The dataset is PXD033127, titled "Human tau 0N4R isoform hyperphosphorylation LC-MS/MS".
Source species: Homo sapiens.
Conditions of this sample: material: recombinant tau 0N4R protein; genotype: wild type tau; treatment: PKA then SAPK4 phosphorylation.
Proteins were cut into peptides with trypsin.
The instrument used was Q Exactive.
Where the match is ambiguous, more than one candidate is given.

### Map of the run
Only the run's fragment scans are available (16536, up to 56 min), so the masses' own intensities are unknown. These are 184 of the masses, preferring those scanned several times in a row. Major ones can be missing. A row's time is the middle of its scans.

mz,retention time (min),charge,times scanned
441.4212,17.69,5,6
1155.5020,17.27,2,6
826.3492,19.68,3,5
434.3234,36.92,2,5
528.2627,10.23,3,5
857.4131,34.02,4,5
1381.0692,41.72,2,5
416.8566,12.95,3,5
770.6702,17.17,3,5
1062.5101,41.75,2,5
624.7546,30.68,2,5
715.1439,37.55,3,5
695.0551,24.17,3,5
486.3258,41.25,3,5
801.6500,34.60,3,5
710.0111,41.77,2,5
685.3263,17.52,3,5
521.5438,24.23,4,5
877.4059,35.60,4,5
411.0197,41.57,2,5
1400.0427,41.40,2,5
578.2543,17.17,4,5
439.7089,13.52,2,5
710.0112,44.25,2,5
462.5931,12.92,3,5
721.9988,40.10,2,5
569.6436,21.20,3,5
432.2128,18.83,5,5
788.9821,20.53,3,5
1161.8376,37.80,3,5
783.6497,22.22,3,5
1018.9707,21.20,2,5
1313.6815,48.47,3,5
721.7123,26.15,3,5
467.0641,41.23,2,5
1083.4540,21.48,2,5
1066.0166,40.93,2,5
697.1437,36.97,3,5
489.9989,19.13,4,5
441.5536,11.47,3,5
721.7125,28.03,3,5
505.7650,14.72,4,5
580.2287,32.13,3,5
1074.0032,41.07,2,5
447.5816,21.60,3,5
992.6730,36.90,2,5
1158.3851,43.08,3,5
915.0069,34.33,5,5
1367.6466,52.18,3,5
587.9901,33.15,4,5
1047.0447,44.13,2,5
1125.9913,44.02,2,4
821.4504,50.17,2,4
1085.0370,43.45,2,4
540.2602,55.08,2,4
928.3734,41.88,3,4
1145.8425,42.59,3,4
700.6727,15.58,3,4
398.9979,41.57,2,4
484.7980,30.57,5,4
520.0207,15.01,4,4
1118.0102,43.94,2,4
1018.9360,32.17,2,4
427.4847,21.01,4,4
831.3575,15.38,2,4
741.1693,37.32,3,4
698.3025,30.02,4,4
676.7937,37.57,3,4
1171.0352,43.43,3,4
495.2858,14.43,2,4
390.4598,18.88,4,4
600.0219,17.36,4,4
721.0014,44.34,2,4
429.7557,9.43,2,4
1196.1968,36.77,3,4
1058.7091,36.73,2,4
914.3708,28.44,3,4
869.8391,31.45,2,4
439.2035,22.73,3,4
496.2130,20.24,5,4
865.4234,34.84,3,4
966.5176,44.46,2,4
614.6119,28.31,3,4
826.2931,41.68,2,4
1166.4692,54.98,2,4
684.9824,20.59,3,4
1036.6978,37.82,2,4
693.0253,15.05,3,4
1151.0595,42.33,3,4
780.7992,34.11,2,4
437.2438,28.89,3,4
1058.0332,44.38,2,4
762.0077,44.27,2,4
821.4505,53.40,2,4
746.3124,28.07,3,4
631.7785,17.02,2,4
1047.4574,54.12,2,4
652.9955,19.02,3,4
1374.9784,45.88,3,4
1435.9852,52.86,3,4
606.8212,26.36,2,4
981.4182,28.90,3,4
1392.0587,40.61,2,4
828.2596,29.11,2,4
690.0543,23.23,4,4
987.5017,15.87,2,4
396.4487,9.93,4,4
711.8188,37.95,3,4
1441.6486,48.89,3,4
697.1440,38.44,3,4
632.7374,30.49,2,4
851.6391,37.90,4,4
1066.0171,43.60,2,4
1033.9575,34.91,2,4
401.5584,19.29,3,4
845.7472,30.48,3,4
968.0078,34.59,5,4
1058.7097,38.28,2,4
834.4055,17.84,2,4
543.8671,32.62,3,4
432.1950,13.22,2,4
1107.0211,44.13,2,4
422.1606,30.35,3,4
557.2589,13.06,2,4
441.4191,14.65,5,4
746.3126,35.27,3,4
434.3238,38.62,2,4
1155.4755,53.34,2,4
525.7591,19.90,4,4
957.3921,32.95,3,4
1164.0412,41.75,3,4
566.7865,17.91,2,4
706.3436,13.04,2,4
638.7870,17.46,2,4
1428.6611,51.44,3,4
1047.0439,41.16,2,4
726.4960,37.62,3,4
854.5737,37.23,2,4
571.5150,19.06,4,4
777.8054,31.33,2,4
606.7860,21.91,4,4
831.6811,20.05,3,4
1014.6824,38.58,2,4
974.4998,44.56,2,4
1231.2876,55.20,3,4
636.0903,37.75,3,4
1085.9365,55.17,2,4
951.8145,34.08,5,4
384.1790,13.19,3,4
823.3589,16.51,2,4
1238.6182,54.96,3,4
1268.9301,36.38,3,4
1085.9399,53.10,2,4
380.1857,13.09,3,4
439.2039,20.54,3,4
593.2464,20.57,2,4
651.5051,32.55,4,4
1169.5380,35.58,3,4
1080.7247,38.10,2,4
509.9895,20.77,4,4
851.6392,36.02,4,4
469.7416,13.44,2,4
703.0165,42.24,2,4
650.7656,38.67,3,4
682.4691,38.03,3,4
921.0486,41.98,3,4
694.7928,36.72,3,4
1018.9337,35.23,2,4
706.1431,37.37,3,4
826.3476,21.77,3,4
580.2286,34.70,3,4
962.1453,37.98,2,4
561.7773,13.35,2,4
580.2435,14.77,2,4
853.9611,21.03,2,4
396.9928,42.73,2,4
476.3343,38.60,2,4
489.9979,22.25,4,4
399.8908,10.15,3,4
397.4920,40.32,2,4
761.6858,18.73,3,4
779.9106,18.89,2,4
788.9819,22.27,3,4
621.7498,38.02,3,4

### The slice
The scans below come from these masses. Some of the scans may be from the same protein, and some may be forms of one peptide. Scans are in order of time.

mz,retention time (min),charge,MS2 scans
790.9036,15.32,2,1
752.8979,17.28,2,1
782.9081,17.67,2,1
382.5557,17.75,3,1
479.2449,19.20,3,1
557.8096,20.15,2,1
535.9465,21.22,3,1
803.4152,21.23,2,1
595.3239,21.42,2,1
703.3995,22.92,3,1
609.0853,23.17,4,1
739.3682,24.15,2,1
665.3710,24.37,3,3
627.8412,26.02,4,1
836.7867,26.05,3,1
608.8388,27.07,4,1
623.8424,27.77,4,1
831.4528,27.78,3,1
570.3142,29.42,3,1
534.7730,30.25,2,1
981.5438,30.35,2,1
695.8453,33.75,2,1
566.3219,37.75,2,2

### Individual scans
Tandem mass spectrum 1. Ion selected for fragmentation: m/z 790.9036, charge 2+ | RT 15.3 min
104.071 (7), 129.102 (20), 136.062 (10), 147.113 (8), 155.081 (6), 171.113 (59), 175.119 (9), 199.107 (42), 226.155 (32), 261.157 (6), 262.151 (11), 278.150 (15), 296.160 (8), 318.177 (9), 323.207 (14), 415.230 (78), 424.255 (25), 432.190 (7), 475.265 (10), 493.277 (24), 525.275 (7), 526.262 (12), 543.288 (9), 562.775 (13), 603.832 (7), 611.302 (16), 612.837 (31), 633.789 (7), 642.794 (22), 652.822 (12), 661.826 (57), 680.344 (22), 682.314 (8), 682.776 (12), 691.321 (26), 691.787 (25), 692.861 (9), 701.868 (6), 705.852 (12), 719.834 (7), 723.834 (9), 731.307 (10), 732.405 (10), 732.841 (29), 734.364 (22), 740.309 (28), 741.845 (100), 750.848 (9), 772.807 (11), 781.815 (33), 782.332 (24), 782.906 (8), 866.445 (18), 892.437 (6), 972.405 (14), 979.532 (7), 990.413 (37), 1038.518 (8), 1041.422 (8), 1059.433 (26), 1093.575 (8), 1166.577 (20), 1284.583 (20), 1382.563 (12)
Assignments: 147.113 -> y1 +K; 261.157 -> y3 +GG; 318.177 -> y4 +G; 415.230 -> y5 +P; 543.288 -> y6 +Q; 680.344 -> y7 +H; 866.445 -> y8 +K[Carboxymethyl]; 979.532 -> y9 +L; 1093.575 -> y10 +N; 705.852 -> y13++ +STE; 734.364 -> y14++ +G; 171.113 -> b2 +IG; 1038.518 -> b9; 1166.577 -> b10 +Q; 129.102 -> y1-H2O; 526.262 -> y6-NH3
Sequence: IGSTENLK[Carboxymethyl]HQPGGGK [fair, 75%]

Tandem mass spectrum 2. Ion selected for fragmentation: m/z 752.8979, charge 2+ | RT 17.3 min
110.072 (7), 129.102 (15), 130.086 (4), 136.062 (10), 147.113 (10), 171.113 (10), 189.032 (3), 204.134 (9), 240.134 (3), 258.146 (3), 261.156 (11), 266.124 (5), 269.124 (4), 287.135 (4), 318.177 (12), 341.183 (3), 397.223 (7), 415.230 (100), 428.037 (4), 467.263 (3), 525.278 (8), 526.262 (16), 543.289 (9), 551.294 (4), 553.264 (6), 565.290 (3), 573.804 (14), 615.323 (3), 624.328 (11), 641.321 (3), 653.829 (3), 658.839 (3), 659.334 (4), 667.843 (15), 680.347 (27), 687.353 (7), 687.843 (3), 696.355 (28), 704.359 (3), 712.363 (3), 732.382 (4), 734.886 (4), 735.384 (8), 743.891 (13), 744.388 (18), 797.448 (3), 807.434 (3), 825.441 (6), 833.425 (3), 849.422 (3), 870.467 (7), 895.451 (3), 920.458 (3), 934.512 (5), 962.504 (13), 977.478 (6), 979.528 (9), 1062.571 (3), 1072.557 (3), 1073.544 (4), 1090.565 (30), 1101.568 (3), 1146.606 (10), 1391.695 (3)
Assignments: 147.113 -> y1 +K; 204.134 -> y2 +G; 261.156 -> y3 +G; 318.177 -> y4 +G; 415.230 -> y5 +P; 543.289 -> y6 +Q; 680.347 -> y7 +H; 1146.606 -> y11; 573.804 -> y11++; 624.328 -> y12++ +T; 667.843 -> y13++ +S; 1391.695 -> y14 +G; 696.355 -> y14++; 171.113 -> b2 +IG; 258.146 -> b3 +S; 825.441 -> b8; 962.504 -> b9 +H; 1090.565 -> b10 +Q; 129.102 -> y1-H2O; 130.086 -> y1-NH3; 526.262 -> y6-NH3; 565.290 -> y11-NH3++; 615.323 -> y12-H2O++; 658.839 -> y13-H2O++; 659.334 -> y13-NH3++; 687.353 -> y14-H2O++; 687.843 -> y14-NH3++; 240.134 -> b3-H2O; 341.183 -> b4-H2O; 807.434 -> b8-H2O; 1072.557 -> b10-H2O; 1073.544 -> b10-NH3; 797.448 -> a8; 934.512 -> a9; 1062.571 -> a10; 743.891 -> precursor-H2O++; 744.388 -> precursor-NH3++; 266.124 -> HQ internal; 269.124 -> PGGG internal; 467.263 -> E[Dehydrated]NLK internal; 110.072 -> immonium H
Sequence: IGSTE[Dehydrated]NLKHQPGGGK [fair, 65%]

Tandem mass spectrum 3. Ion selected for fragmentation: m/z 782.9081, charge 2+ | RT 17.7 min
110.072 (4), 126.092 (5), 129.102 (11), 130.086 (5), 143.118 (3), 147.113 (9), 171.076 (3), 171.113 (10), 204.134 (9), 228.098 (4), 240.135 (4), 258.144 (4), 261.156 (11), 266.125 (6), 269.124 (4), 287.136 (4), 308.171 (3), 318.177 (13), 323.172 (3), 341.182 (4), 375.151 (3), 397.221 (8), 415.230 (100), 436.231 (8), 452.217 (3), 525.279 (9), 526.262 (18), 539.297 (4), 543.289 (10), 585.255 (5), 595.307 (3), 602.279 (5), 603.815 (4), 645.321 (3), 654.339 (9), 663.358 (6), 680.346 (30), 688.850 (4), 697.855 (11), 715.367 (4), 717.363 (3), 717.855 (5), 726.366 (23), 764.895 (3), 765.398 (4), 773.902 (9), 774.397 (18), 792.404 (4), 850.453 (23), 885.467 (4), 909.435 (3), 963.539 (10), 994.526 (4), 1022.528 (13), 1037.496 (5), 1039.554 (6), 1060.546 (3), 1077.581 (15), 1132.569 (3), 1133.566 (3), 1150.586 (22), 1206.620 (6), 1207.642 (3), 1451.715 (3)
Assignments: 147.113 -> y1 +K; 204.134 -> y2 +G; 261.156 -> y3 +G; 318.177 -> y4 +G; 415.230 -> y5 +P; 543.289 -> y6 +Q; 680.346 -> y7 +H; 850.453 -> y8 +K[Acetyl]; 963.539 -> y9 +L; 1077.581 -> y10 +N; 539.297 -> y10++; 1206.620 -> y11 +E; 603.815 -> y11++; 654.339 -> y12++ +T; 697.855 -> y13++ +S; 1451.715 -> y14 +G; 726.366 -> y14++; 171.113 -> b2 +IG; 258.144 -> b3 +S; 602.279 -> b6 +TEN; 715.367 -> b7 +L; 885.467 -> b8 +K[Acetyl]; 1022.528 -> b9 +H; 1150.586 -> b10 +Q; 129.102 -> y1-H2O; 130.086 -> y1-NH3; 526.262 -> y6-NH3; 1060.546 -> y10-NH3; 595.307 -> y11-NH3++; 688.850 -> y13-H2O++; 717.363 -> y14-H2O++; 717.855 -> y14-NH3++; 240.135 -> b3-H2O; 341.182 -> b4-H2O; 585.255 -> b6-NH3; 1132.569 -> b10-H2O; 1133.566 -> b10-NH3; 143.118 -> a2; 994.526 -> a9; 773.902 -> precursor-H2O++; 774.397 -> precursor-NH3++; 266.125 -> HQ internal; 269.124 -> PGGG internal; 308.171 -> K[Acetyl]H internal; 375.151 -> GSTE internal; 436.231 -> K[Acetyl]HQ internal; 110.072 -> immonium H; 126.092 -> immonium K(ac)-NH3
Sequence: IGSTENLK[Acetyl]HQPGGGK [good, 90%]

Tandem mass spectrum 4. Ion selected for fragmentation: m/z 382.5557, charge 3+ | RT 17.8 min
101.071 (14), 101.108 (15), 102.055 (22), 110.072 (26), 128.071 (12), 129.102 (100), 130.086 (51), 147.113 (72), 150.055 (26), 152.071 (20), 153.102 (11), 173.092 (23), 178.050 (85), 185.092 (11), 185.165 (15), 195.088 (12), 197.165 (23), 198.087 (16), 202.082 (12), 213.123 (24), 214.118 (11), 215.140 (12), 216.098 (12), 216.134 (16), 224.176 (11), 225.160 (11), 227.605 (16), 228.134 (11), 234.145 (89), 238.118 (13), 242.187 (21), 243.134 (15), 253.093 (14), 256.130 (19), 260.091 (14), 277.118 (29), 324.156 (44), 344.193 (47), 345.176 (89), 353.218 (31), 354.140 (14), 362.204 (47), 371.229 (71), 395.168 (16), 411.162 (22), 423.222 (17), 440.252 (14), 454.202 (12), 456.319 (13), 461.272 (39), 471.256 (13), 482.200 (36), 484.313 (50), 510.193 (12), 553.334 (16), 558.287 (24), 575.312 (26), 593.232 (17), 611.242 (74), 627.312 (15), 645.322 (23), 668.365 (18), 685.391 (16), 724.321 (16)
Assignments: no ion series assigned
Sequence: unassigned

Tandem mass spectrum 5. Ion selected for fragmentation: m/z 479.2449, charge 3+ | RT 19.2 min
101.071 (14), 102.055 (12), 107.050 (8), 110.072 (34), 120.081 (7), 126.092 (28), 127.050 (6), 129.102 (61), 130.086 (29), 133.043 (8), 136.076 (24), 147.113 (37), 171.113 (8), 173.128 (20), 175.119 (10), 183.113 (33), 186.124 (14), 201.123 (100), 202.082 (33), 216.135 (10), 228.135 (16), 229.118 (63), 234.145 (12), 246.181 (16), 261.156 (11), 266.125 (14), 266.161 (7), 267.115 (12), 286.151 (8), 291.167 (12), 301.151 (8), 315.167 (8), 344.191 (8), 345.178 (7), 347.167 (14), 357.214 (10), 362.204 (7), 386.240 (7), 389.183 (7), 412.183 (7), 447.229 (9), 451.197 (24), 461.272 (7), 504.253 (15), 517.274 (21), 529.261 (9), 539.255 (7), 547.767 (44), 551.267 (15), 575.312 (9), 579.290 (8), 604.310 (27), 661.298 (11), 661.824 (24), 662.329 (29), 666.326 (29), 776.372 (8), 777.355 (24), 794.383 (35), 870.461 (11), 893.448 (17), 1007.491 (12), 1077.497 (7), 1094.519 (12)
Assignments: 147.113 -> y1 +K; 234.145 -> y2 +S; 291.167 -> y3 +G; 451.197 -> y4 +C[Carbamidomethyl]; 579.290 -> y5 +K; 666.326 -> y6 +S; 794.383 -> y7 +Q; 893.448 -> y8 +V; 447.229 -> y8++; 1007.491 -> y9 +N; 504.253 -> y9++; 1094.519 -> y10 +S; 547.767 -> y10++; 604.310 -> y11++ +L; 661.824 -> y12++ +D; 229.118 -> b2 +LD; 129.102 -> y1-H2O; 130.086 -> y1-NH3; 216.135 -> y2-H2O; 776.372 -> y7-H2O; 777.355 -> y7-NH3; 389.183 -> y7-NH3++; 1077.497 -> y10-NH3; 539.255 -> y10-NH3++; 201.123 -> a2; 202.082 -> SN internal; 228.135 -> VQ internal; 301.151 -> SNV internal; 315.167 -> LSN internal; 344.191 -> QSK internal; 101.071 -> immonium Q; 133.043 -> immonium C(cam); 662.329 -> y12++ iso1
Sequence: LDLSNVQSKC[Carbamidomethyl]GSK [firm, 99%]

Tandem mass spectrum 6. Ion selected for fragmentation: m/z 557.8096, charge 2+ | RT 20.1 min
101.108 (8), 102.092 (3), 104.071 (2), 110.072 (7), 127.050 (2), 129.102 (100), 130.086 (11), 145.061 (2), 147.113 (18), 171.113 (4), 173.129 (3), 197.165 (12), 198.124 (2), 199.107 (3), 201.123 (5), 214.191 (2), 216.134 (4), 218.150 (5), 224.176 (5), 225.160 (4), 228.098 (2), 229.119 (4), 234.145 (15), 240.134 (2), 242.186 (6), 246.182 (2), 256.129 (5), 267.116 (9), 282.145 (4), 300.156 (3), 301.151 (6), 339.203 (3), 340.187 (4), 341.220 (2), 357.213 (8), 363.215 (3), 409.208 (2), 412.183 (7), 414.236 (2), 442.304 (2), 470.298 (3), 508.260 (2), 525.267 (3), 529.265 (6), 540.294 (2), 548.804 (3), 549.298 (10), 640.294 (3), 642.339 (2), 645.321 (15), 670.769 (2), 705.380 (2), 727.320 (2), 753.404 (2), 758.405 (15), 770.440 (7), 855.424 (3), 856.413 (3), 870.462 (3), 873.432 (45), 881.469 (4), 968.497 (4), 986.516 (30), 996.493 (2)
Assignments: 147.113 -> y1 +K; 234.145 -> y2 +S; 645.321 -> y6; 758.405 -> y7 +L; 873.432 -> y8 +D; 986.516 -> y9 +L; 242.186 -> b2 +KL; 357.213 -> b3 +D; 470.298 -> b4 +L; 770.440 -> b7 +SNV; 881.469 -> b8 +Q[Ammonia-loss]; 968.497 -> b9 +S; 129.102 -> y1-H2O; 130.086 -> y1-NH3; 216.134 -> y2-H2O; 855.424 -> y8-H2O; 856.413 -> y8-NH3; 224.176 -> b2-H2O; 225.160 -> b2-NH3; 339.203 -> b3-H2O; 340.187 -> b3-NH3; 101.108 -> a1; 214.191 -> a2; 442.304 -> a4; 548.804 -> precursor-H2O++; 549.298 -> precursor-NH3++; 173.129 -> LS-CO internal; 201.123 -> LS internal; 229.119 -> LD internal; 301.151 -> SNV internal; 412.183 -> SNVQ[Ammonia-loss] internal; 414.236 -> LSNV internal
Sequence: KLDLSNVQ[Ammonia-loss]SK [fair, 70%]

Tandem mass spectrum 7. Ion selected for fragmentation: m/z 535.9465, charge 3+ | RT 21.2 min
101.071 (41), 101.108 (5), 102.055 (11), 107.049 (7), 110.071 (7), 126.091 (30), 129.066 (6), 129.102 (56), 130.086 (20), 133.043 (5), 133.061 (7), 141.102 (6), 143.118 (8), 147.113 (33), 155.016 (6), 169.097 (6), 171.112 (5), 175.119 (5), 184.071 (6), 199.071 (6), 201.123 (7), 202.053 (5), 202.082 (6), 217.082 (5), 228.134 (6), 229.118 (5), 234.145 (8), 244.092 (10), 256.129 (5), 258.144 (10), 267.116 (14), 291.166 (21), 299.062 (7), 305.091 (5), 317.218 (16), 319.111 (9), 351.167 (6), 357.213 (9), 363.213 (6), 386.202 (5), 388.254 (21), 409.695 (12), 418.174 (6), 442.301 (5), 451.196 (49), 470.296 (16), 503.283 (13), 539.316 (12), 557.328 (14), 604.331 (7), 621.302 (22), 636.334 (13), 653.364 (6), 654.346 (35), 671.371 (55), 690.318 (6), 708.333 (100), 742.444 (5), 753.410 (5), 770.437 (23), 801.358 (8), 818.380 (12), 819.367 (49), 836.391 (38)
Compared with scan 5, the neutral mass is about 170.10 Da heavier. Shared peaks include scan 5's y1, y2, y3 and y4.
Assignments: 147.113 -> y1 +K; 234.145 -> y2 +S; 291.166 -> y3 +G; 451.196 -> y4 +C[Carbamidomethyl]; 621.302 -> y5 +K[Acetyl]; 708.333 -> y6 +S; 836.391 -> y7 +Q; 357.213 -> b3 +KLD; 470.296 -> b4 +L; 557.328 -> b5 +S; 671.371 -> b6 +N; 770.437 -> b7 +V; 129.102 -> y1-H2O; 130.086 -> y1-NH3; 690.318 -> y6-H2O; 818.380 -> y7-H2O; 819.367 -> y7-NH3; 409.695 -> y7-H2O++; 539.316 -> b5-H2O; 653.364 -> b6-H2O; 654.346 -> b6-NH3; 753.410 -> b7-NH3; 101.108 -> a1; 442.301 -> a4; 742.444 -> a7; 184.071 -> SN-H2O internal; 201.123 -> LS internal; 202.082 -> SN internal; 228.134 -> VQ internal; 229.118 -> LD internal; 258.144 -> SK[Acetyl] internal; 305.091 -> C[Carbamidomethyl]GS internal; 386.202 -> QSK[Acetyl] internal; 418.174 -> SK[Acetyl]C[Carbamidomethyl] internal; 101.071 -> immonium Q; 126.091 -> immonium K(ac)-NH3; 133.043 -> immonium C(cam); 143.118 -> immonium K(ac)
Sequence: KLDLSNVQSK[Acetyl]C[Carbamidomethyl]GSK [good, 90%]

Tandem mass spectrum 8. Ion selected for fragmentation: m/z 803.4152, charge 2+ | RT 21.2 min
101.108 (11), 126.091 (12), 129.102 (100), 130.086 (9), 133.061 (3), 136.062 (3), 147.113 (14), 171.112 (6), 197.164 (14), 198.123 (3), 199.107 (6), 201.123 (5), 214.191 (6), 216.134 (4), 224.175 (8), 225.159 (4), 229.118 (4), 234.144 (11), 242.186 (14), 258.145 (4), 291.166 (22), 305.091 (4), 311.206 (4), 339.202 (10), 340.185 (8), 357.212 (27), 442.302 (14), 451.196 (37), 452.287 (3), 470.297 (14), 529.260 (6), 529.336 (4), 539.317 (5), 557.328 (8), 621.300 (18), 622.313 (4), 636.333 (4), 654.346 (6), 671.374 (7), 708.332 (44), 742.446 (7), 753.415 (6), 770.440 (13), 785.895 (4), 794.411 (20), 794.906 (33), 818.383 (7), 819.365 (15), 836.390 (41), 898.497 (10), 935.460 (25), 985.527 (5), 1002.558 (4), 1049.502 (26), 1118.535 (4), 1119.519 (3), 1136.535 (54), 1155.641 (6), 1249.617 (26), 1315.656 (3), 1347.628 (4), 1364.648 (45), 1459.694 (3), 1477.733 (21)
The same neutral mass as scan 7, in a different charge state and at about the same time. Shared peaks include that scan's b7, y1, y2, y3, y4, y5, y6 and y7.
Assignments: 147.113 -> y1 +K; 234.144 -> y2 +S; 291.166 -> y3 +G; 451.196 -> y4 +C[Carbamidomethyl]; 621.300 -> y5 +K[Acetyl]; 708.332 -> y6 +S; 836.390 -> y7 +Q; 935.460 -> y8 +V; 1049.502 -> y9 +N; 1136.535 -> y10 +S; 1249.617 -> y11 +L; 1364.648 -> y12 +D; 1477.733 -> y13 +L; 242.186 -> b2 +KL; 357.212 -> b3 +D; 470.297 -> b4 +L; 557.328 -> b5 +S; 671.374 -> b6 +N; 770.440 -> b7 +V; 898.497 -> b8 +Q; 985.527 -> b9 +S; 1155.641 -> b10 +K[Acetyl]; 1315.656 -> b11 +C[Carbamidomethyl]; 129.102 -> y1-H2O; 130.086 -> y1-NH3; 216.134 -> y2-H2O; 818.383 -> y7-H2O; 819.365 -> y7-NH3; 1347.628 -> y12-NH3; 224.175 -> b2-H2O; 225.159 -> b2-NH3; 339.202 -> b3-H2O; 340.185 -> b3-NH3; 452.287 -> b4-H2O; 539.317 -> b5-H2O; 654.346 -> b6-NH3; 753.415 -> b7-NH3; 101.108 -> a1; 214.191 -> a2; 442.302 -> a4; 529.336 -> a5; 742.446 -> a7; 794.411 -> precursor-H2O++; 794.906 -> precursor-NH3++; 201.123 -> LS internal; 229.118 -> LD internal; 258.145 -> SK[Acetyl] internal; 305.091 -> C[Carbamidomethyl]GS internal; 126.091 -> immonium K(ac)-NH3
Sequence: KLDLSNVQSK[Acetyl]C[Carbamidomethyl]GSK [good, 90%]

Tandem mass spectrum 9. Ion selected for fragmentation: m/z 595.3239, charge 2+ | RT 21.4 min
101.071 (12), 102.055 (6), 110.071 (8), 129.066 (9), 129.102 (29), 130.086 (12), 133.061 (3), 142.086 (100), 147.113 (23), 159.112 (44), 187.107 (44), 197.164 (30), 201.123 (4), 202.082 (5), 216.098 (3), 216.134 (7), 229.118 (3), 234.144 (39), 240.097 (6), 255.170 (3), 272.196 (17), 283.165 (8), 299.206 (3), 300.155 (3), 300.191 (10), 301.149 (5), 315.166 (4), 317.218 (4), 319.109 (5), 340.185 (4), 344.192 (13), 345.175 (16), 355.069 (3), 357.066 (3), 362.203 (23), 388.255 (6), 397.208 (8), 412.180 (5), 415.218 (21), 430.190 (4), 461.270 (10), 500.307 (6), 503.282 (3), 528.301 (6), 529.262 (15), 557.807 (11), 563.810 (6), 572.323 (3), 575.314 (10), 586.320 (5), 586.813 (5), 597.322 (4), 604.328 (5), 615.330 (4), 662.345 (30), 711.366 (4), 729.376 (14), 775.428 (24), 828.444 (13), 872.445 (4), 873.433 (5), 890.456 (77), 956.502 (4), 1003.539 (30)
Assignments: 147.113 -> y1 +K; 234.144 -> y2 +S; 362.203 -> y3 +Q; 461.270 -> y4 +V; 575.314 -> y5 +N; 662.345 -> y6 +S; 775.428 -> y7 +L; 890.456 -> y8 +D; 1003.539 -> y9 +L; 300.191 -> b2 +K[Carboxymethyl]L; 415.218 -> b3 +D; 528.301 -> b4 +L; 615.330 -> b5 +S; 729.376 -> b6 +N; 828.444 -> b7 +V; 956.502 -> b8 +Q; 129.102 -> y1-H2O; 130.086 -> y1-NH3; 216.134 -> y2-H2O; 344.192 -> y3-H2O; 345.175 -> y3-NH3; 872.445 -> y8-H2O; 873.433 -> y8-NH3; 283.165 -> b2-NH3; 397.208 -> b3-H2O; 597.322 -> b5-H2O; 711.366 -> b6-H2O; 159.112 -> a1; 272.196 -> a2; 500.307 -> a4; 586.320 -> precursor-H2O++; 586.813 -> precursor-NH3++; 201.123 -> LS internal; 202.082 -> SN internal; 216.098 -> QS internal; 229.118 -> LD internal; 301.149 -> SNV internal; 315.166 -> LSN internal; 430.190 -> DLSN internal; 101.071 -> immonium Q
Sequence: K[Carboxymethyl]LDLSNVQSK [fair, 75%]

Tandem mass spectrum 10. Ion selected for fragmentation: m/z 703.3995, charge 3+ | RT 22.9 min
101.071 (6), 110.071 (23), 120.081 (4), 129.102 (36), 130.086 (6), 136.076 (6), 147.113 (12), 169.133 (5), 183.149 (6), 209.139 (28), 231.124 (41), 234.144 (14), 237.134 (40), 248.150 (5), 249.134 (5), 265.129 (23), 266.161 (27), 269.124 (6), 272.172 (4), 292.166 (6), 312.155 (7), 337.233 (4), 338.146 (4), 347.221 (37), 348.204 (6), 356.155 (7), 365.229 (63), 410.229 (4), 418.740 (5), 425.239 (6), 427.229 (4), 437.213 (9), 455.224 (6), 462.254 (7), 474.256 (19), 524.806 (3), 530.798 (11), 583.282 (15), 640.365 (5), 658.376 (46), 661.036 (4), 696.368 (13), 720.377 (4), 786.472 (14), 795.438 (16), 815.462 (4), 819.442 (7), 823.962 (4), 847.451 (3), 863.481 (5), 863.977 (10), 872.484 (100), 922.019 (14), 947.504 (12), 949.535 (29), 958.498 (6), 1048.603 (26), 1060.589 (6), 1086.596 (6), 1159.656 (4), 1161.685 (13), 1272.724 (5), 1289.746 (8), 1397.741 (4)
Assignments: 147.113 -> y1 +K; 234.144 -> y2 +S; 462.254 -> y4 +DL; 658.376 -> y6 +PV; 786.472 -> y7 +K; 949.535 -> y8 +Y; 1048.603 -> y9 +V; 524.806 -> y9++; 1161.685 -> y10 +I; 1289.746 -> y11 +Q; 872.484 -> y17++; 922.019 -> y18++ +V; 266.161 -> b2 +KH; 365.229 -> b3 +V; 720.377 -> b8; 819.442 -> b9 +V; 410.229 -> b9++; 947.504 -> b10 +Q; 474.256 -> b10++; 1060.589 -> b11 +I; 530.798 -> b11++; 1159.656 -> b12 +V; 129.102 -> y1-H2O; 130.086 -> y1-NH3; 640.365 -> y6-H2O; 1272.724 -> y11-NH3; 863.481 -> y17-H2O++; 863.977 -> y17-NH3++; 248.150 -> b2-H2O; 249.134 -> b2-NH3; 347.221 -> b3-H2O; 348.204 -> b3-NH3; 815.462 -> b16-NH3++; 337.233 -> a3; 209.139 -> HV-CO internal; 237.134 -> HV internal; 269.124 -> PGGG internal; 292.166 -> YK internal; 312.155 -> PVD internal; 356.155 -> PGGGS internal; 425.239 -> PVDL internal; 455.224 -> PGGGSV internal; 101.071 -> immonium Q; 110.071 -> immonium H; 136.076 -> immonium Y
Sequence: KHVPGGGSVQIVYKPVDLSK [firm, 99%]

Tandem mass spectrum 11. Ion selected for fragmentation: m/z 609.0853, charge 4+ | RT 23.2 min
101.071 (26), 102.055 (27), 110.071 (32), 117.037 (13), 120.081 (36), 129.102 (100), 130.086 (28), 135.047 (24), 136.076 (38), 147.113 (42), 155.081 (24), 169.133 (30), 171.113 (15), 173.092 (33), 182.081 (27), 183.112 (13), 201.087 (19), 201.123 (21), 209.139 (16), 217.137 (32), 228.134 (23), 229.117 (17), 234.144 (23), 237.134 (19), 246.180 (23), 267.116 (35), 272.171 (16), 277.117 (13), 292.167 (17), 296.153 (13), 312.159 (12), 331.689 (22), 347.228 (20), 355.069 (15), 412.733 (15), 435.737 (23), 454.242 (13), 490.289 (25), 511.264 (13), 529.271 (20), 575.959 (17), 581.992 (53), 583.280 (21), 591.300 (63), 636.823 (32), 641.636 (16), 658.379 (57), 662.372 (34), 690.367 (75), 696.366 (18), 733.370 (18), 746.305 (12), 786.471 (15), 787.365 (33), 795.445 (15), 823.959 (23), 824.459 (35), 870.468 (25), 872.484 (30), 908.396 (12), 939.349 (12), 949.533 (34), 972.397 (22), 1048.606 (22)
Compared with scan 10, this peptide measures about 325.14 Da heavier. Shared peaks include scan 10's y1, y2, y6, y7, y8, y9 and y17++. Shifted by that mass, divided by the ion's charge: that scan's b10++ to 636.823 (b13++ here).
Assignments: 147.113 -> y1 +K; 234.144 -> y2 +S; 347.228 -> y3 +L; 658.379 -> y6 +PVD; 786.471 -> y7 +K; 949.533 -> y8 +Y; 1048.606 -> y9 +V; 795.445 -> y15++; 823.959 -> y16++ +G; 872.484 -> y17++ +P; 581.992 -> y17+++; 636.823 -> b13++; 696.366 -> b20+++; 129.102 -> y1-H2O; 130.086 -> y1-NH3; 101.071 -> immonium Q; 110.071 -> immonium H; 136.076 -> immonium Y; 824.459 -> y16++ iso1
Sequence: DN[Ammonia-loss]IKHVPGGGSVQIVYKPVDLSK [fair, 70%]

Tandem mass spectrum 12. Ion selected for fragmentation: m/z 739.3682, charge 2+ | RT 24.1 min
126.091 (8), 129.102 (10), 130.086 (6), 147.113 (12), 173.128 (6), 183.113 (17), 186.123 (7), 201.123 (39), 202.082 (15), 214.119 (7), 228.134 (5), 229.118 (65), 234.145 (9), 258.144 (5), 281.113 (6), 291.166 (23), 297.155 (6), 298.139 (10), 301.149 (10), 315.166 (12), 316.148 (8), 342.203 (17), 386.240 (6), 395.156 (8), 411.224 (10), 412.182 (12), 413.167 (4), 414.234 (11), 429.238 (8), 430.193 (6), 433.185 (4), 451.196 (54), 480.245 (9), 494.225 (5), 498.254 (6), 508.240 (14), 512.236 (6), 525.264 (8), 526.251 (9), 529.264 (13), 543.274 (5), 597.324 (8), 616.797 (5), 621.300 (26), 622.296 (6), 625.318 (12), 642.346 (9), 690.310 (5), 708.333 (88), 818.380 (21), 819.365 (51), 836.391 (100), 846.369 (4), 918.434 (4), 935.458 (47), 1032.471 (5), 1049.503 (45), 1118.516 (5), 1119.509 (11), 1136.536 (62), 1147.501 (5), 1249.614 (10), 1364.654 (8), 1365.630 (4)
Against scan 5, the neutral mass is about 42.01 Da heavier. Shared peaks include that scan's b2, y1, y2, y3 and y4. Moved by the same mass: scan 5's y5 to 621.300, y6 to 708.333, y7 to 836.391, y8 to 935.458, y9 to 1049.503.
Assignments: 147.113 -> y1 +K; 234.145 -> y2 +S; 291.166 -> y3 +G; 451.196 -> y4 +C[Carbamidomethyl]; 621.300 -> y5 +K[Acetyl]; 708.333 -> y6 +S; 836.391 -> y7 +Q; 935.458 -> y8 +V; 1049.503 -> y9 +N; 525.264 -> y9++; 1136.536 -> y10 +S; 1249.614 -> y11 +L; 625.318 -> y11++; 1364.654 -> y12 +D; 229.118 -> b2 +LD; 342.203 -> b3 +L; 429.238 -> b4 +S; 543.274 -> b5 +N; 642.346 -> b6 +V; 129.102 -> y1-H2O; 130.086 -> y1-NH3; 433.185 -> y4-H2O; 818.380 -> y7-H2O; 819.365 -> y7-NH3; 918.434 -> y8-NH3; 1032.471 -> y9-NH3; 1118.516 -> y10-H2O; 1119.509 -> y10-NH3; 616.797 -> y11-NH3++; 411.224 -> b4-H2O; 526.251 -> b5-NH3; 201.123 -> a2; 186.123 -> NV-CO internal; 202.082 -> SN internal; 214.119 -> NV internal; 228.134 -> VQ internal; 258.144 -> SK[Acetyl] internal; 297.155 -> LSN-H2O internal; 298.139 -> DLS-H2O internal; 301.149 -> SNV internal; 315.166 -> LSN internal; 316.148 -> DLS internal; 414.234 -> LSNV internal; 430.193 -> DLSN internal; 126.091 -> immonium K(ac)-NH3
Sequence: LDLSNVQSK[Acetyl]C[Carbamidomethyl]GSK [good, 90%]

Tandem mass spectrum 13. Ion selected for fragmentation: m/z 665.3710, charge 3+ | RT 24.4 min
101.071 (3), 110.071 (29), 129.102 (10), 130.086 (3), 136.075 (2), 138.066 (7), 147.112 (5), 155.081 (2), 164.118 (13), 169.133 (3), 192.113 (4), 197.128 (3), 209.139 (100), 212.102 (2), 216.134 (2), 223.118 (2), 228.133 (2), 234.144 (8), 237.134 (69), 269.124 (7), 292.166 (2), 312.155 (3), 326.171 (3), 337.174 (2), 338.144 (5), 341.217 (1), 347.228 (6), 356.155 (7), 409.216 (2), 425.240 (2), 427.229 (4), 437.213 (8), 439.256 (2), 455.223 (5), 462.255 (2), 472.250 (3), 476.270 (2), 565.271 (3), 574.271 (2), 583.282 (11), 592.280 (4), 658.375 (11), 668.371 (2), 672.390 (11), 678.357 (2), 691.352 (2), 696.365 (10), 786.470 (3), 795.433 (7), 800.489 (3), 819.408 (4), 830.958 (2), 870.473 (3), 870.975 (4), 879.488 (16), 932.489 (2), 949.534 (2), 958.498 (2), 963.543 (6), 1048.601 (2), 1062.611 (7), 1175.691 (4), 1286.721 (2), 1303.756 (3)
Assignments: no ion series assigned
Sequence: no reliable match

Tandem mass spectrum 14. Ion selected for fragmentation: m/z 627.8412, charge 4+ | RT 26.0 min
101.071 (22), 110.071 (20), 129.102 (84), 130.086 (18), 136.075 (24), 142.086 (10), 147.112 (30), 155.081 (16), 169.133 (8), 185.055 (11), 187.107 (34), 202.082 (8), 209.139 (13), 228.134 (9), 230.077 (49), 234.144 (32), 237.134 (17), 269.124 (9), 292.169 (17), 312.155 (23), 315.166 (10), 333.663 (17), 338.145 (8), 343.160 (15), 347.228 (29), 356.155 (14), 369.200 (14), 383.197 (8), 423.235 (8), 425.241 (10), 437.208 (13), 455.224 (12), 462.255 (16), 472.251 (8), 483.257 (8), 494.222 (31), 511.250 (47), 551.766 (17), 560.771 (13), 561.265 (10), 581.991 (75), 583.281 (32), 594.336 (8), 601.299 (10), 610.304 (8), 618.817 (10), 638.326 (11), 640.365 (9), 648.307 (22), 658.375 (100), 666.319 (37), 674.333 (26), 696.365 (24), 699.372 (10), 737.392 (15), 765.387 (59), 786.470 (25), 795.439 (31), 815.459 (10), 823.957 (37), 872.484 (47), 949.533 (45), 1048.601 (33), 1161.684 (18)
Relative to scan 10, this peptide measures about 400.16 Da heavier. Shared peaks include scan 10's y2, y4, y6, y7, y8, y9, y10 and y17++. Shifted by that mass, divided by the ion's charge: scan 10's b2 to 666.319 (b5 here), b3 to 765.387 (b6 here), b9++ to 610.304 (b12++ here), b10++ to 674.333 (b13++ here).
Assignments: 147.112 -> y1 +K; 234.144 -> y2 +S; 347.228 -> y3 +L; 462.255 -> y4 +D; 658.375 -> y6 +PV; 786.470 -> y7 +K; 949.533 -> y8 +Y; 1048.601 -> y9 +V; 1161.684 -> y10 +I; 795.439 -> y15++; 823.957 -> y16++ +G; 872.484 -> y17++ +P; 581.991 -> y17+++; 230.077 -> b2 +DN; 343.160 -> b3 +I; 666.319 -> b5 +K[Carboxymethyl]H; 333.663 -> b5++; 765.387 -> b6 +V; 383.197 -> b6++; 560.771 -> b11++; 610.304 -> b12++ +V; 674.333 -> b13++ +Q; 129.102 -> y1-H2O; 130.086 -> y1-NH3; 640.365 -> y6-H2O; 511.250 -> b4-H2O; 648.307 -> b5-H2O; 551.766 -> b11-H2O++; 601.299 -> b12-H2O++; 202.082 -> a2; 315.166 -> a3; 638.326 -> a5; 737.392 -> a6; 155.081 -> PG internal; 187.107 -> SV internal; 209.139 -> HV-CO internal; 228.134 -> NI internal; 237.134 -> HV internal; 269.124 -> PGGG internal; 312.155 -> PVD internal; 356.155 -> PGGGS internal; 423.235 -> K[Carboxymethyl]HV internal; 425.241 -> PVDL internal; 455.224 -> PGGGSV internal; 101.071 -> immonium Q; 110.071 -> immonium H; 136.075 -> immonium Y
Sequence: DNIK[Carboxymethyl]HVPGGGSVQIVYKPVDLSK [fair, 75%]

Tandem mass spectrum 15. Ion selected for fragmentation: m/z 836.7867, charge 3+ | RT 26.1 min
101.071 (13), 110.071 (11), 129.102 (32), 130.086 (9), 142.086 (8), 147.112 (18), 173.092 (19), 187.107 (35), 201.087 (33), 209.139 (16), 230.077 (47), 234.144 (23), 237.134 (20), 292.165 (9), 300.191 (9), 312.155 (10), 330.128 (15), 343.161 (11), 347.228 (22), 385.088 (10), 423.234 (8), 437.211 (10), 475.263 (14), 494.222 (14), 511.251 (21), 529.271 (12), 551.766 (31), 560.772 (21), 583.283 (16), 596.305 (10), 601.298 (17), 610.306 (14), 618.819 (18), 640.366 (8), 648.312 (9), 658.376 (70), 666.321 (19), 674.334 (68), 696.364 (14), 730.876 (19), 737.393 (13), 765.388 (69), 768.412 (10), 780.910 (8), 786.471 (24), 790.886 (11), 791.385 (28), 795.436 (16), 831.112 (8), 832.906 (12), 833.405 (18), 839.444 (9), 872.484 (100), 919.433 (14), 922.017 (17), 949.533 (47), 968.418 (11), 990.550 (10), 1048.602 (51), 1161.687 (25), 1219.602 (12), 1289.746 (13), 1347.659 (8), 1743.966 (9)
Against scan 10, the neutral mass is about 400.16 Da heavier. Recurring here: that scan's y6, y7, y8, y9, y10, y11, y17++ and y18++. Moved by the same mass, divided by the ion's charge: scan 10's b2 to 666.321 (b5 here), b3 to 765.388 (b6 here), b9 to 1219.602 (b12 here), b9++ to 610.306 (b12++ here), b10 to 1347.659 (b13 here).
Assignments: 147.112 -> y1 +K; 234.144 -> y2 +S; 347.228 -> y3 +L; 658.376 -> y6 +PVD; 786.471 -> y7 +K; 949.533 -> y8 +Y; 1048.602 -> y9 +V; 1161.687 -> y10 +I; 1289.746 -> y11 +Q; 1743.966 -> y17; 872.484 -> y17++; 922.017 -> y18++ +V; 990.550 -> y19++ +H; 230.077 -> b2 +DN; 343.161 -> b3 +I; 666.321 -> b5 +K[Carboxymethyl]H; 765.388 -> b6 +V; 560.772 -> b11++; 1219.602 -> b12 +V; 610.306 -> b12++; 1347.659 -> b13 +Q; 674.334 -> b13++; 730.876 -> b14++ +I; 129.102 -> y1-H2O; 130.086 -> y1-NH3; 640.366 -> y6-H2O; 511.251 -> b4-H2O; 648.312 -> b5-H2O; 551.766 -> b11-H2O++; 601.298 -> b12-H2O++; 737.393 -> a6; 831.112 -> precursor-NH3+++; 187.107 -> SV internal; 209.139 -> HV-CO internal; 237.134 -> HV internal; 292.165 -> YK internal; 300.191 -> IK[Carboxymethyl] internal; 312.155 -> PVD internal; 423.234 -> K[Carboxymethyl]HV internal; 101.071 -> immonium Q; 110.071 -> immonium H
Sequence: DNIK[Carboxymethyl]HVPGGGSVQIVYKPVDLSK [fair, 75%]

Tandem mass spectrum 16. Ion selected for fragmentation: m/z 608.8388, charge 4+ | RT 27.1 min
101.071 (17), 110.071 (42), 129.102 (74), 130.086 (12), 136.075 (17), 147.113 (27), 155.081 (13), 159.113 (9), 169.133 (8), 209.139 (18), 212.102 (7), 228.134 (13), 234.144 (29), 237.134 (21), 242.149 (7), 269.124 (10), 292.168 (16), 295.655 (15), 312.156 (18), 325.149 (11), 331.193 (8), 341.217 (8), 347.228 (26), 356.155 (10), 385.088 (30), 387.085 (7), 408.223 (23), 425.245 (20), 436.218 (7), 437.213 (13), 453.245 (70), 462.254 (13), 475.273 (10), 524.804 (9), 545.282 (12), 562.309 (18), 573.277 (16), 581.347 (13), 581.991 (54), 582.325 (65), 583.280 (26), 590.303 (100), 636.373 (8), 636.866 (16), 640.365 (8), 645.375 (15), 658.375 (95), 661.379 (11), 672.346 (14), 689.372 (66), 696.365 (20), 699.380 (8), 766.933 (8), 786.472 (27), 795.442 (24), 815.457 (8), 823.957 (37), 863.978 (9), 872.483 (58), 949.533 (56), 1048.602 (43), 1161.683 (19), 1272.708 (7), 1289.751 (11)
Against scan 10, this peptide measures about 324.15 Da heavier. Shared peaks include that scan's y6, y7, y8, y9, y9++, y10, y11 and y17++. Shifted by that mass: that scan's b2 to 590.303 (b5 here), b3 to 689.372 (b6 here).
Assignments: 147.113 -> y1 +K; 234.144 -> y2 +S; 347.228 -> y3 +L; 462.254 -> y4 +D; 658.375 -> y6 +PV; 786.472 -> y7 +K; 949.533 -> y8 +Y; 475.273 -> y8++; 1048.602 -> y9 +V; 524.804 -> y9++; 1161.683 -> y10 +I; 581.347 -> y10++; 1289.751 -> y11 +Q; 645.375 -> y11++; 766.933 -> y14++ +GSV; 795.442 -> y15++ +G; 823.957 -> y16++ +G; 872.483 -> y17++ +P; 581.991 -> y17+++; 325.149 -> b3 +D[Dehydrated]NI; 453.245 -> b4 +K; 590.303 -> b5 +H; 295.655 -> b5++; 689.372 -> b6 +V; 129.102 -> y1-H2O; 130.086 -> y1-NH3; 640.365 -> y6-H2O; 1272.708 -> y11-NH3; 636.373 -> y11-H2O++; 636.866 -> y11-NH3++; 863.978 -> y17-NH3++; 436.218 -> b4-NH3; 573.277 -> b5-NH3; 672.346 -> b6-NH3; 562.309 -> a5; 661.379 -> a6; 155.081 -> PG internal; 209.139 -> HV-CO internal; 212.102 -> PGG internal; 228.134 -> NI internal; 237.134 -> HV internal; 242.149 -> QI internal; 269.124 -> PGGG internal; 312.156 -> PVD internal; 341.217 -> VQI internal; 356.155 -> PGGGS internal; 101.071 -> immonium Q; 110.071 -> immonium H; 136.075 -> immonium Y; 582.325 -> y17+++ iso1
Sequence: D[Dehydrated]NIKHVPGGGSVQIVYKPVDLSK [fair, 80%]

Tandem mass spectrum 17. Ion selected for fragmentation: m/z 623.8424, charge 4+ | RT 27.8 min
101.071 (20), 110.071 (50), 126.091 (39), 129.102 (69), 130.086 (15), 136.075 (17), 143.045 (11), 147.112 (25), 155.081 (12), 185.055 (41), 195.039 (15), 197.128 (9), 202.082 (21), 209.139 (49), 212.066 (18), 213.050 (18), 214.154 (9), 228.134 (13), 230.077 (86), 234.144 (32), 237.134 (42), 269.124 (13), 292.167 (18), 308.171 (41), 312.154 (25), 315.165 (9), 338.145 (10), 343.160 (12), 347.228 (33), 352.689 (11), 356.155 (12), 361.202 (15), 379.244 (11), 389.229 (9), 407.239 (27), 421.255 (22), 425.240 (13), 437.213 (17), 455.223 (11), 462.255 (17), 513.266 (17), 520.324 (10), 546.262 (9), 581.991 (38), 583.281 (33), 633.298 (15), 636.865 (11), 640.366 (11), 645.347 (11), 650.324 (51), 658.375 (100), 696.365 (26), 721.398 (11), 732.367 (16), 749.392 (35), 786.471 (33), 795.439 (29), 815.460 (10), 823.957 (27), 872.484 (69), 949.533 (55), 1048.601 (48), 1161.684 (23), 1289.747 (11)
Relative to scan 10, the neutral mass is about 384.16 Da heavier. The peaks in common include that scan's y4, y6, y7, y8, y9, y10, y11 and y17++. Shifted by that mass: scan 10's b2 to 650.324 (b5 here), b3 to 749.392 (b6 here).
Assignments: 147.112 -> y1 +K; 234.144 -> y2 +S; 347.228 -> y3 +L; 462.255 -> y4 +D; 658.375 -> y6 +PV; 786.471 -> y7 +K; 949.533 -> y8 +Y; 1048.601 -> y9 +V; 1161.684 -> y10 +I; 1289.747 -> y11 +Q; 795.439 -> y15++; 823.957 -> y16++ +G; 872.484 -> y17++ +P; 581.991 -> y17+++; 230.077 -> b2 +DN; 343.160 -> b3 +I; 513.266 -> b4 +K[Acetyl]; 650.324 -> b5 +H; 749.392 -> b6 +V; 129.102 -> y1-H2O; 130.086 -> y1-NH3; 640.366 -> y6-H2O; 636.865 -> y11-NH3++; 212.066 -> b2-H2O; 213.050 -> b2-NH3; 633.298 -> b5-NH3; 732.367 -> b6-NH3; 202.082 -> a2; 315.165 -> a3; 721.398 -> a6; 155.081 -> PG internal; 197.128 -> VP internal; 209.139 -> HV-CO internal; 228.134 -> NI internal; 237.134 -> HV internal; 269.124 -> PGGG internal; 292.167 -> YK internal; 308.171 -> K[Acetyl]H internal; 312.154 -> PVD internal; 356.155 -> PGGGS internal; 407.239 -> K[Acetyl]HV internal; 421.255 -> IK[Acetyl]H internal; 425.240 -> PVDL internal; 455.223 -> PGGGSV internal; 520.324 -> IK[Acetyl]HV internal; 101.071 -> immonium Q; 110.071 -> immonium H; 126.091 -> immonium K(ac)-NH3; 136.075 -> immonium Y
Sequence: DNIK[Acetyl]HVPGGGSVQIVYKPVDLSK [good, 90%]

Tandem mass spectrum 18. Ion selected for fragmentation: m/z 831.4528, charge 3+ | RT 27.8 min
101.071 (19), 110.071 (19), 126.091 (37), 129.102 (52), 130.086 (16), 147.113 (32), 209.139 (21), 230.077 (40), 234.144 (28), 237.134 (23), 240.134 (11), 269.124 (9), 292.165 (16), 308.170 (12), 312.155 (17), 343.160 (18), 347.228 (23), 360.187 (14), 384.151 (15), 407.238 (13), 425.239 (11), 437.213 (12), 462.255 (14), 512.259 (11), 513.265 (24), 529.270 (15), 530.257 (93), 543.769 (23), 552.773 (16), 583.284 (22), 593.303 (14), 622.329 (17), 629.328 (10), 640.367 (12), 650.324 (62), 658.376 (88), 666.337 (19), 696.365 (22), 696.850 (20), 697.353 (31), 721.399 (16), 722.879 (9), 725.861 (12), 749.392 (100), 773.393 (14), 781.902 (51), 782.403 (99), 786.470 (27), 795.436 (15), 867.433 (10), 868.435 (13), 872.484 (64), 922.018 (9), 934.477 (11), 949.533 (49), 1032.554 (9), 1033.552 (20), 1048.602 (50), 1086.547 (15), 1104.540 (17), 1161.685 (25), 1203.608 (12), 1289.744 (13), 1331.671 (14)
The same neutral mass as scan 17, at another charge and at about the same time. Recurring here: scan 17's y4, y6, y7, y8, y9, y10, y11 and y17++.
Assignments: 147.113 -> y1 +K; 234.144 -> y2 +S; 347.228 -> y3 +L; 462.255 -> y4 +D; 658.376 -> y6 +PV; 786.470 -> y7 +K; 949.533 -> y8 +Y; 1048.602 -> y9 +V; 1161.685 -> y10 +I; 1289.744 -> y11 +Q; 872.484 -> y17++; 922.018 -> y18++ +V; 230.077 -> b2 +DN; 343.160 -> b3 +I; 513.265 -> b4 +K[Acetyl]; 650.324 -> b5 +H; 749.392 -> b6 +V; 1104.540 -> b11; 552.773 -> b11++; 1203.608 -> b12 +V; 1331.671 -> b13 +Q; 666.337 -> b13++; 722.879 -> b14++ +I; 129.102 -> y1-H2O; 130.086 -> y1-NH3; 640.367 -> y6-H2O; 543.769 -> b11-H2O++; 593.303 -> b12-H2O++; 622.329 -> a5; 721.399 -> a6; 209.139 -> HV-CO internal; 237.134 -> HV internal; 269.124 -> PGGG internal; 292.165 -> YK internal; 308.170 -> K[Acetyl]H internal; 312.155 -> PVD internal; 407.238 -> K[Acetyl]HV internal; 425.239 -> PVDL internal; 101.071 -> immonium Q; 110.071 -> immonium H; 126.091 -> immonium K(ac)-NH3
Sequence: DNIK[Acetyl]HVPGGGSVQIVYKPVDLSK [good, 90%]

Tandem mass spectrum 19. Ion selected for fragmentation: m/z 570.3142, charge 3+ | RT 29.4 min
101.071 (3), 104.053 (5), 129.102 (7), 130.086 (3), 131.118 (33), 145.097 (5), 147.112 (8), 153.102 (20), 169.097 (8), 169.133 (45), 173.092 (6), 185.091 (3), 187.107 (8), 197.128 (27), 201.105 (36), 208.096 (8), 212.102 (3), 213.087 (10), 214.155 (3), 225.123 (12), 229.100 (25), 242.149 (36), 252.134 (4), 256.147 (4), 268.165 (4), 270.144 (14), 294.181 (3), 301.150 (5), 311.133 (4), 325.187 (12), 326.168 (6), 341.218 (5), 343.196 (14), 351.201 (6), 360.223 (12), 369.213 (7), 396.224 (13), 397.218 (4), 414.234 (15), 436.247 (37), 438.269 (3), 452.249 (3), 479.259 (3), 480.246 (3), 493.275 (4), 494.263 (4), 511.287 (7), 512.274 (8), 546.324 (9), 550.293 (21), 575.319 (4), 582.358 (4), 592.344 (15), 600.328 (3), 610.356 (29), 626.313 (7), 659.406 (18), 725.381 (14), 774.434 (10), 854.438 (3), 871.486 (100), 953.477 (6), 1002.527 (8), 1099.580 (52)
Assignments: 147.112 -> y1 +K; 360.223 -> y3 +NV; 546.324 -> y4 +K[Carboxymethyl]; 659.406 -> y5 +L; 774.434 -> y6 +D; 871.486 -> y7 +P; 436.247 -> y7++; 1002.527 -> y8 +M; 1099.580 -> y9 +P; 550.293 -> y9++; 242.149 -> b2 +LQ; 343.196 -> b3 +T; 414.234 -> b4 +A; 511.287 -> b5 +P; 610.356 -> b6 +V; 129.102 -> y1-H2O; 130.086 -> y1-NH3; 225.123 -> b2-NH3; 325.187 -> b3-H2O; 326.168 -> b3-NH3; 396.224 -> b4-H2O; 493.275 -> b5-H2O; 494.263 -> b5-NH3; 592.344 -> b6-H2O; 214.155 -> a2; 582.358 -> a6; 145.097 -> TA-CO internal; 169.097 -> AP internal; 169.133 -> PV-CO internal; 173.092 -> TA internal; 185.091 -> PD-CO internal; 197.128 -> PV internal; 201.105 -> PM-CO internal; 213.087 -> PD internal; 229.100 -> PM internal; 252.134 -> TAP-H2O internal; 268.165 -> APV internal; 270.144 -> TAP internal; 294.181 -> PVP internal; 301.150 -> K[Carboxymethyl]N internal; 369.213 -> TAPV internal; 512.274 -> PDLK[Carboxymethyl] internal; 626.313 -> PDLK[Carboxymethyl]N internal; 725.381 -> PDLK[Carboxymethyl]NV internal; 101.071 -> immonium Q; 104.053 -> immonium M
Sequence: LQTAPVPMPDLK[Carboxymethyl]NVK [fair, 75%]

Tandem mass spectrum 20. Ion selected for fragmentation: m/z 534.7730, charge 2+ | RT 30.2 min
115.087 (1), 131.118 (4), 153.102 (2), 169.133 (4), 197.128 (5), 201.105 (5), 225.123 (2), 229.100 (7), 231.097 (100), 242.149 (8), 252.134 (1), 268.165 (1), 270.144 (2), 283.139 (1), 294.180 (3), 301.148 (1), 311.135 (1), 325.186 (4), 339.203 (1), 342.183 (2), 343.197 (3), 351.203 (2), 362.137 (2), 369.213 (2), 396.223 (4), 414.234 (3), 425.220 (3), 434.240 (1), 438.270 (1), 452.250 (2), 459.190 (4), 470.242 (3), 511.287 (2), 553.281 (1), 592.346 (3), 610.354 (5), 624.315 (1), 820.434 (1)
Assignments: 231.097 -> y2 +PD; 362.137 -> y3 +M; 459.190 -> y4 +P; 242.149 -> b2 +LQ; 343.197 -> b3 +T; 414.234 -> b4 +A; 511.287 -> b5 +P; 610.354 -> b6 +V; 225.123 -> b2-NH3; 325.186 -> b3-H2O; 396.223 -> b4-H2O; 592.346 -> b6-H2O; 820.434 -> b8-H2O; 169.133 -> PV-CO internal; 197.128 -> PV internal; 201.105 -> PM-CO internal; 229.100 -> PM internal; 252.134 -> TAP-H2O internal; 268.165 -> APV internal; 270.144 -> TAP internal; 283.139 -> QTA-H2O internal; 294.180 -> PVP internal; 301.148 -> QTA internal; 369.213 -> TAPV internal; 425.220 -> PVPM internal
Sequence: LQTAPVPMPD [firm, 99%]

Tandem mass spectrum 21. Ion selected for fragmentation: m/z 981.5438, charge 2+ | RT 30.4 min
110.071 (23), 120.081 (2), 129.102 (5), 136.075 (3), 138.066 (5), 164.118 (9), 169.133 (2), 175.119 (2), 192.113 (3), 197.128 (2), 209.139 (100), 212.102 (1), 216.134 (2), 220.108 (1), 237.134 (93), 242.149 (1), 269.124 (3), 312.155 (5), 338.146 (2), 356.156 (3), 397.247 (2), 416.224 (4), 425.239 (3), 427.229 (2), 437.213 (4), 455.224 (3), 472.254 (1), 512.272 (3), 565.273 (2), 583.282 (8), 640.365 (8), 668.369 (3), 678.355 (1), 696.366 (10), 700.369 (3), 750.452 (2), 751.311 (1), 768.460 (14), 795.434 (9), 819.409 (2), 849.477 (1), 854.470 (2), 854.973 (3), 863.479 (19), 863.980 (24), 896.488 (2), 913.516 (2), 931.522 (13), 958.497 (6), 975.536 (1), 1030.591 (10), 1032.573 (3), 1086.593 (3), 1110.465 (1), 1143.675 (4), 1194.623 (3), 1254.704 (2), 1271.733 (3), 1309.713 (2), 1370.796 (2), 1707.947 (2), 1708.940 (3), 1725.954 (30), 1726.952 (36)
Assignments: 216.134 -> y2 +S[Dehydrated]K; 640.365 -> y6; 768.460 -> y7 +K; 931.522 -> y8 +Y; 1030.591 -> y9 +V; 1143.675 -> y10 +I; 1271.733 -> y11 +Q; 1370.796 -> y12 +V; 1725.954 -> y17; 863.479 -> y17++; 237.134 -> b2 +HV; 819.409 -> b9; 1194.623 -> b12 +IVY; 129.102 -> y1-H2O; 750.452 -> y7-H2O; 913.516 -> y8-H2O; 1254.704 -> y11-NH3; 1707.947 -> y17-H2O; 854.470 -> y17-H2O++; 854.973 -> y17-NH3++; 209.139 -> a2; 169.133 -> VP-CO internal; 197.128 -> VP internal; 212.102 -> PGG internal; 242.149 -> QI internal; 269.124 -> PGGG internal; 312.155 -> PVD internal; 356.156 -> PGGGS internal; 425.239 -> PVDL internal; 455.224 -> PGGGSV internal; 110.071 -> immonium H; 136.075 -> immonium Y; 863.980 -> y17++ iso1; 1708.940 -> y17-H2O iso1; 1726.952 -> y17 iso1
Sequence: HVPGGGSVQIVYKPVDLS[Dehydrated]K [tentative, 50%]; else HVPGGGSVQIVYKPVD[Dehydrated]LSK [speculative, 25%]
Same sequence; the site is what is uncertain.

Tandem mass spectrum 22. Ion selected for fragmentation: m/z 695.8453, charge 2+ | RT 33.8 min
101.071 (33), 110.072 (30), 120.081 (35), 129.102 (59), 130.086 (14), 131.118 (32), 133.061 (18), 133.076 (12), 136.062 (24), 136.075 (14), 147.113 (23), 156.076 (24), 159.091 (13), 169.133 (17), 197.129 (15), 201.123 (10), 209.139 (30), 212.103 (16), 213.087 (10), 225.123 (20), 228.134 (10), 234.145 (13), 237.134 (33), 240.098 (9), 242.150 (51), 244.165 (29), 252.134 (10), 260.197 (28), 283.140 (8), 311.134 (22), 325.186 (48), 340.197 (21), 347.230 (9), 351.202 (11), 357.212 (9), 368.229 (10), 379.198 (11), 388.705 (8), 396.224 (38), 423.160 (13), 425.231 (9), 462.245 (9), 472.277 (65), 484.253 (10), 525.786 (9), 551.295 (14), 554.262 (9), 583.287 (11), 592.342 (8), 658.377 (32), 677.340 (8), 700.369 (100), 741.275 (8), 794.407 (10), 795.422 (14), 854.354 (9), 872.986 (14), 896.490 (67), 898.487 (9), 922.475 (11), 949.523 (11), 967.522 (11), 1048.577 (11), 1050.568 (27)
Assignments: 147.113 -> y1 +K; 260.197 -> y2 +L; 472.277 -> y4 +PD; 700.369 -> y6 +PM; 896.490 -> y8 +PV; 967.522 -> y9 +A; 242.150 -> b2 +LQ; 423.160 -> b3 +T[Phospho]; 129.102 -> y1-H2O; 130.086 -> y1-NH3; 357.212 -> y3-H2O; 949.523 -> y9-H2O; 1050.568 -> y10-H3PO4; 525.786 -> y10-H3PO4++; 225.123 -> b2-NH3; 325.186 -> b3-H3PO4; 396.224 -> b4-H3PO4; 592.342 -> b6-H3PO4; 169.133 -> PV-CO internal; 197.129 -> PV internal; 213.087 -> PD internal; 554.262 -> PMPDL internal; 101.071 -> immonium Q
Sequence: LQT[Phospho]APVPMPDLK via the M+1 peak [firm, 99%]

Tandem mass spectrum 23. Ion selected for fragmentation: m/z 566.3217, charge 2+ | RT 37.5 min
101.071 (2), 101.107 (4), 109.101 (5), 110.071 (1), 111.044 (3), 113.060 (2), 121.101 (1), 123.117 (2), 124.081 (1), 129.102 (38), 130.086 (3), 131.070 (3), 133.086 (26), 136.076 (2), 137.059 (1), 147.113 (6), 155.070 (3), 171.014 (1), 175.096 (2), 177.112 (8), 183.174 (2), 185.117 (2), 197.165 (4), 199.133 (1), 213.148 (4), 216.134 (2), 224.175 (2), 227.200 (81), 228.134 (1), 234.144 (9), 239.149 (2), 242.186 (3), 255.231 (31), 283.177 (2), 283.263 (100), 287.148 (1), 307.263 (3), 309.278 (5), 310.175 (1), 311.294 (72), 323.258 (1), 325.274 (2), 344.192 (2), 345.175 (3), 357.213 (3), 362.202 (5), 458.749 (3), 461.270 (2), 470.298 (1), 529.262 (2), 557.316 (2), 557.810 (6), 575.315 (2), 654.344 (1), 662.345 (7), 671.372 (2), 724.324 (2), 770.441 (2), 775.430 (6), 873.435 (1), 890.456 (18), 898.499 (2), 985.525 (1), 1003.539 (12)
Relative to scan 8, this peptide measures about 474.19 Da lighter. Shared peaks include scan 8's b3, b4, b6, b7, b8, b9, y1 and y2. Moved by the same mass: scan 8's y7 to 362.202 (y3 here), y8 to 461.270 (y4 here), y9 to 575.315 (y5 here), y10 to 662.345 (y6 here), y11 to 775.430 (y7 here).
Assignments: 147.113 -> y1 +K; 234.144 -> y2 +S; 362.202 -> y3 +Q; 461.270 -> y4 +V; 575.315 -> y5 +N; 662.345 -> y6 +S; 775.430 -> y7 +L; 890.456 -> y8 +D; 1003.539 -> y9 +L; 242.186 -> b2 +KL; 357.213 -> b3 +D; 470.298 -> b4 +L; 671.372 -> b6 +SN; 770.441 -> b7 +V; 898.499 -> b8 +Q; 985.525 -> b9 +S; 129.102 -> y1-H2O; 130.086 -> y1-NH3; 216.134 -> y2-H2O; 344.192 -> y3-H2O; 345.175 -> y3-NH3; 873.435 -> y8-NH3; 224.175 -> b2-H2O; 654.344 -> b6-NH3; 101.107 -> a1; 557.316 -> precursor-H2O++; 557.810 -> precursor-NH3++; 101.071 -> immonium Q
Sequence: KLDLSNVQSK [firm, 99%]

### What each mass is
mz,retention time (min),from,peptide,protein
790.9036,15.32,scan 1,IGSTENLK[Carboxymethyl]HQPGGGK (uncertain),"MAPT, if the peptide is right"
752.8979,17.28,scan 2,IGSTE[Dehydrated]NLKHQPGGGK (uncertain),"MAPT, if the peptide is right"
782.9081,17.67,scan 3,IGSTENLK[Acetyl]HQPGGGK,MAPT
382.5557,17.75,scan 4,no label,-
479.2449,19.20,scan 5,LDLSNVQSKC[Carbamidomethyl]GSK,MAPT
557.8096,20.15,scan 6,KLDLSNVQ[Ammonia-loss]SK (uncertain),"MAPT, if the peptide is right"
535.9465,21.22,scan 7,KLDLSNVQSK[Acetyl]C[Carbamidomethyl]GSK,MAPT
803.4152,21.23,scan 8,KLDLSNVQSK[Acetyl]C[Carbamidomethyl]GSK,MAPT
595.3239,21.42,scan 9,K[Carboxymethyl]LDLSNVQSK (uncertain),"MAPT, if the peptide is right"
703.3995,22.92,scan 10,KHVPGGGSVQIVYKPVDLSK,MAPT
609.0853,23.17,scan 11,DN[Ammonia-loss]IKHVPGGGSVQIVYKPVDLSK (uncertain),"MAPT, if the peptide is right"
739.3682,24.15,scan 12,LDLSNVQSK[Acetyl]C[Carbamidomethyl]GSK,MAPT
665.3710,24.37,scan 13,no label,-
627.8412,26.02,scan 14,DNIK[Carboxymethyl]HVPGGGSVQIVYKPVDLSK (uncertain),"MAPT, if the peptide is right"
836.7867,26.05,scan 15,DNIK[Carboxymethyl]HVPGGGSVQIVYKPVDLSK (uncertain),"MAPT, if the peptide is right"
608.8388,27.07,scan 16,D[Dehydrated]NIKHVPGGGSVQIVYKPVDLSK (uncertain),"MAPT, if the peptide is right"
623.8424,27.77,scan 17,DNIK[Acetyl]HVPGGGSVQIVYKPVDLSK,MAPT
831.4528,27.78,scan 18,DNIK[Acetyl]HVPGGGSVQIVYKPVDLSK,MAPT
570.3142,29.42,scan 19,LQTAPVPMPDLK[Carboxymethyl]NVK (uncertain),"MAPT, if the peptide is right"
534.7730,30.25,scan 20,LQTAPVPMPD,MAPT
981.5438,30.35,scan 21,HVPGGGSVQIVYKPVDLS[Dehydrated]K (uncertain),"MAPT, if the peptide is right"
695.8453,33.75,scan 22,LQT[Phospho]APVPMPDLK via the M+1 peak,MAPT
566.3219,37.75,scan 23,KLDLSNVQSK,MAPT

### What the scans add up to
- Scans 3, 5, 7, 8, 10, 12, 17, 18, 20, 22 and 23: 8 peptides of Microtubule-associated protein tau (MAPT, P10636). These scans cover residues 560-571, 577-591 and 598-634 of its 758 residues. Scans 1, 2, 6, 9, 11, 14, 15, 16, 19 and 21 may belong here too.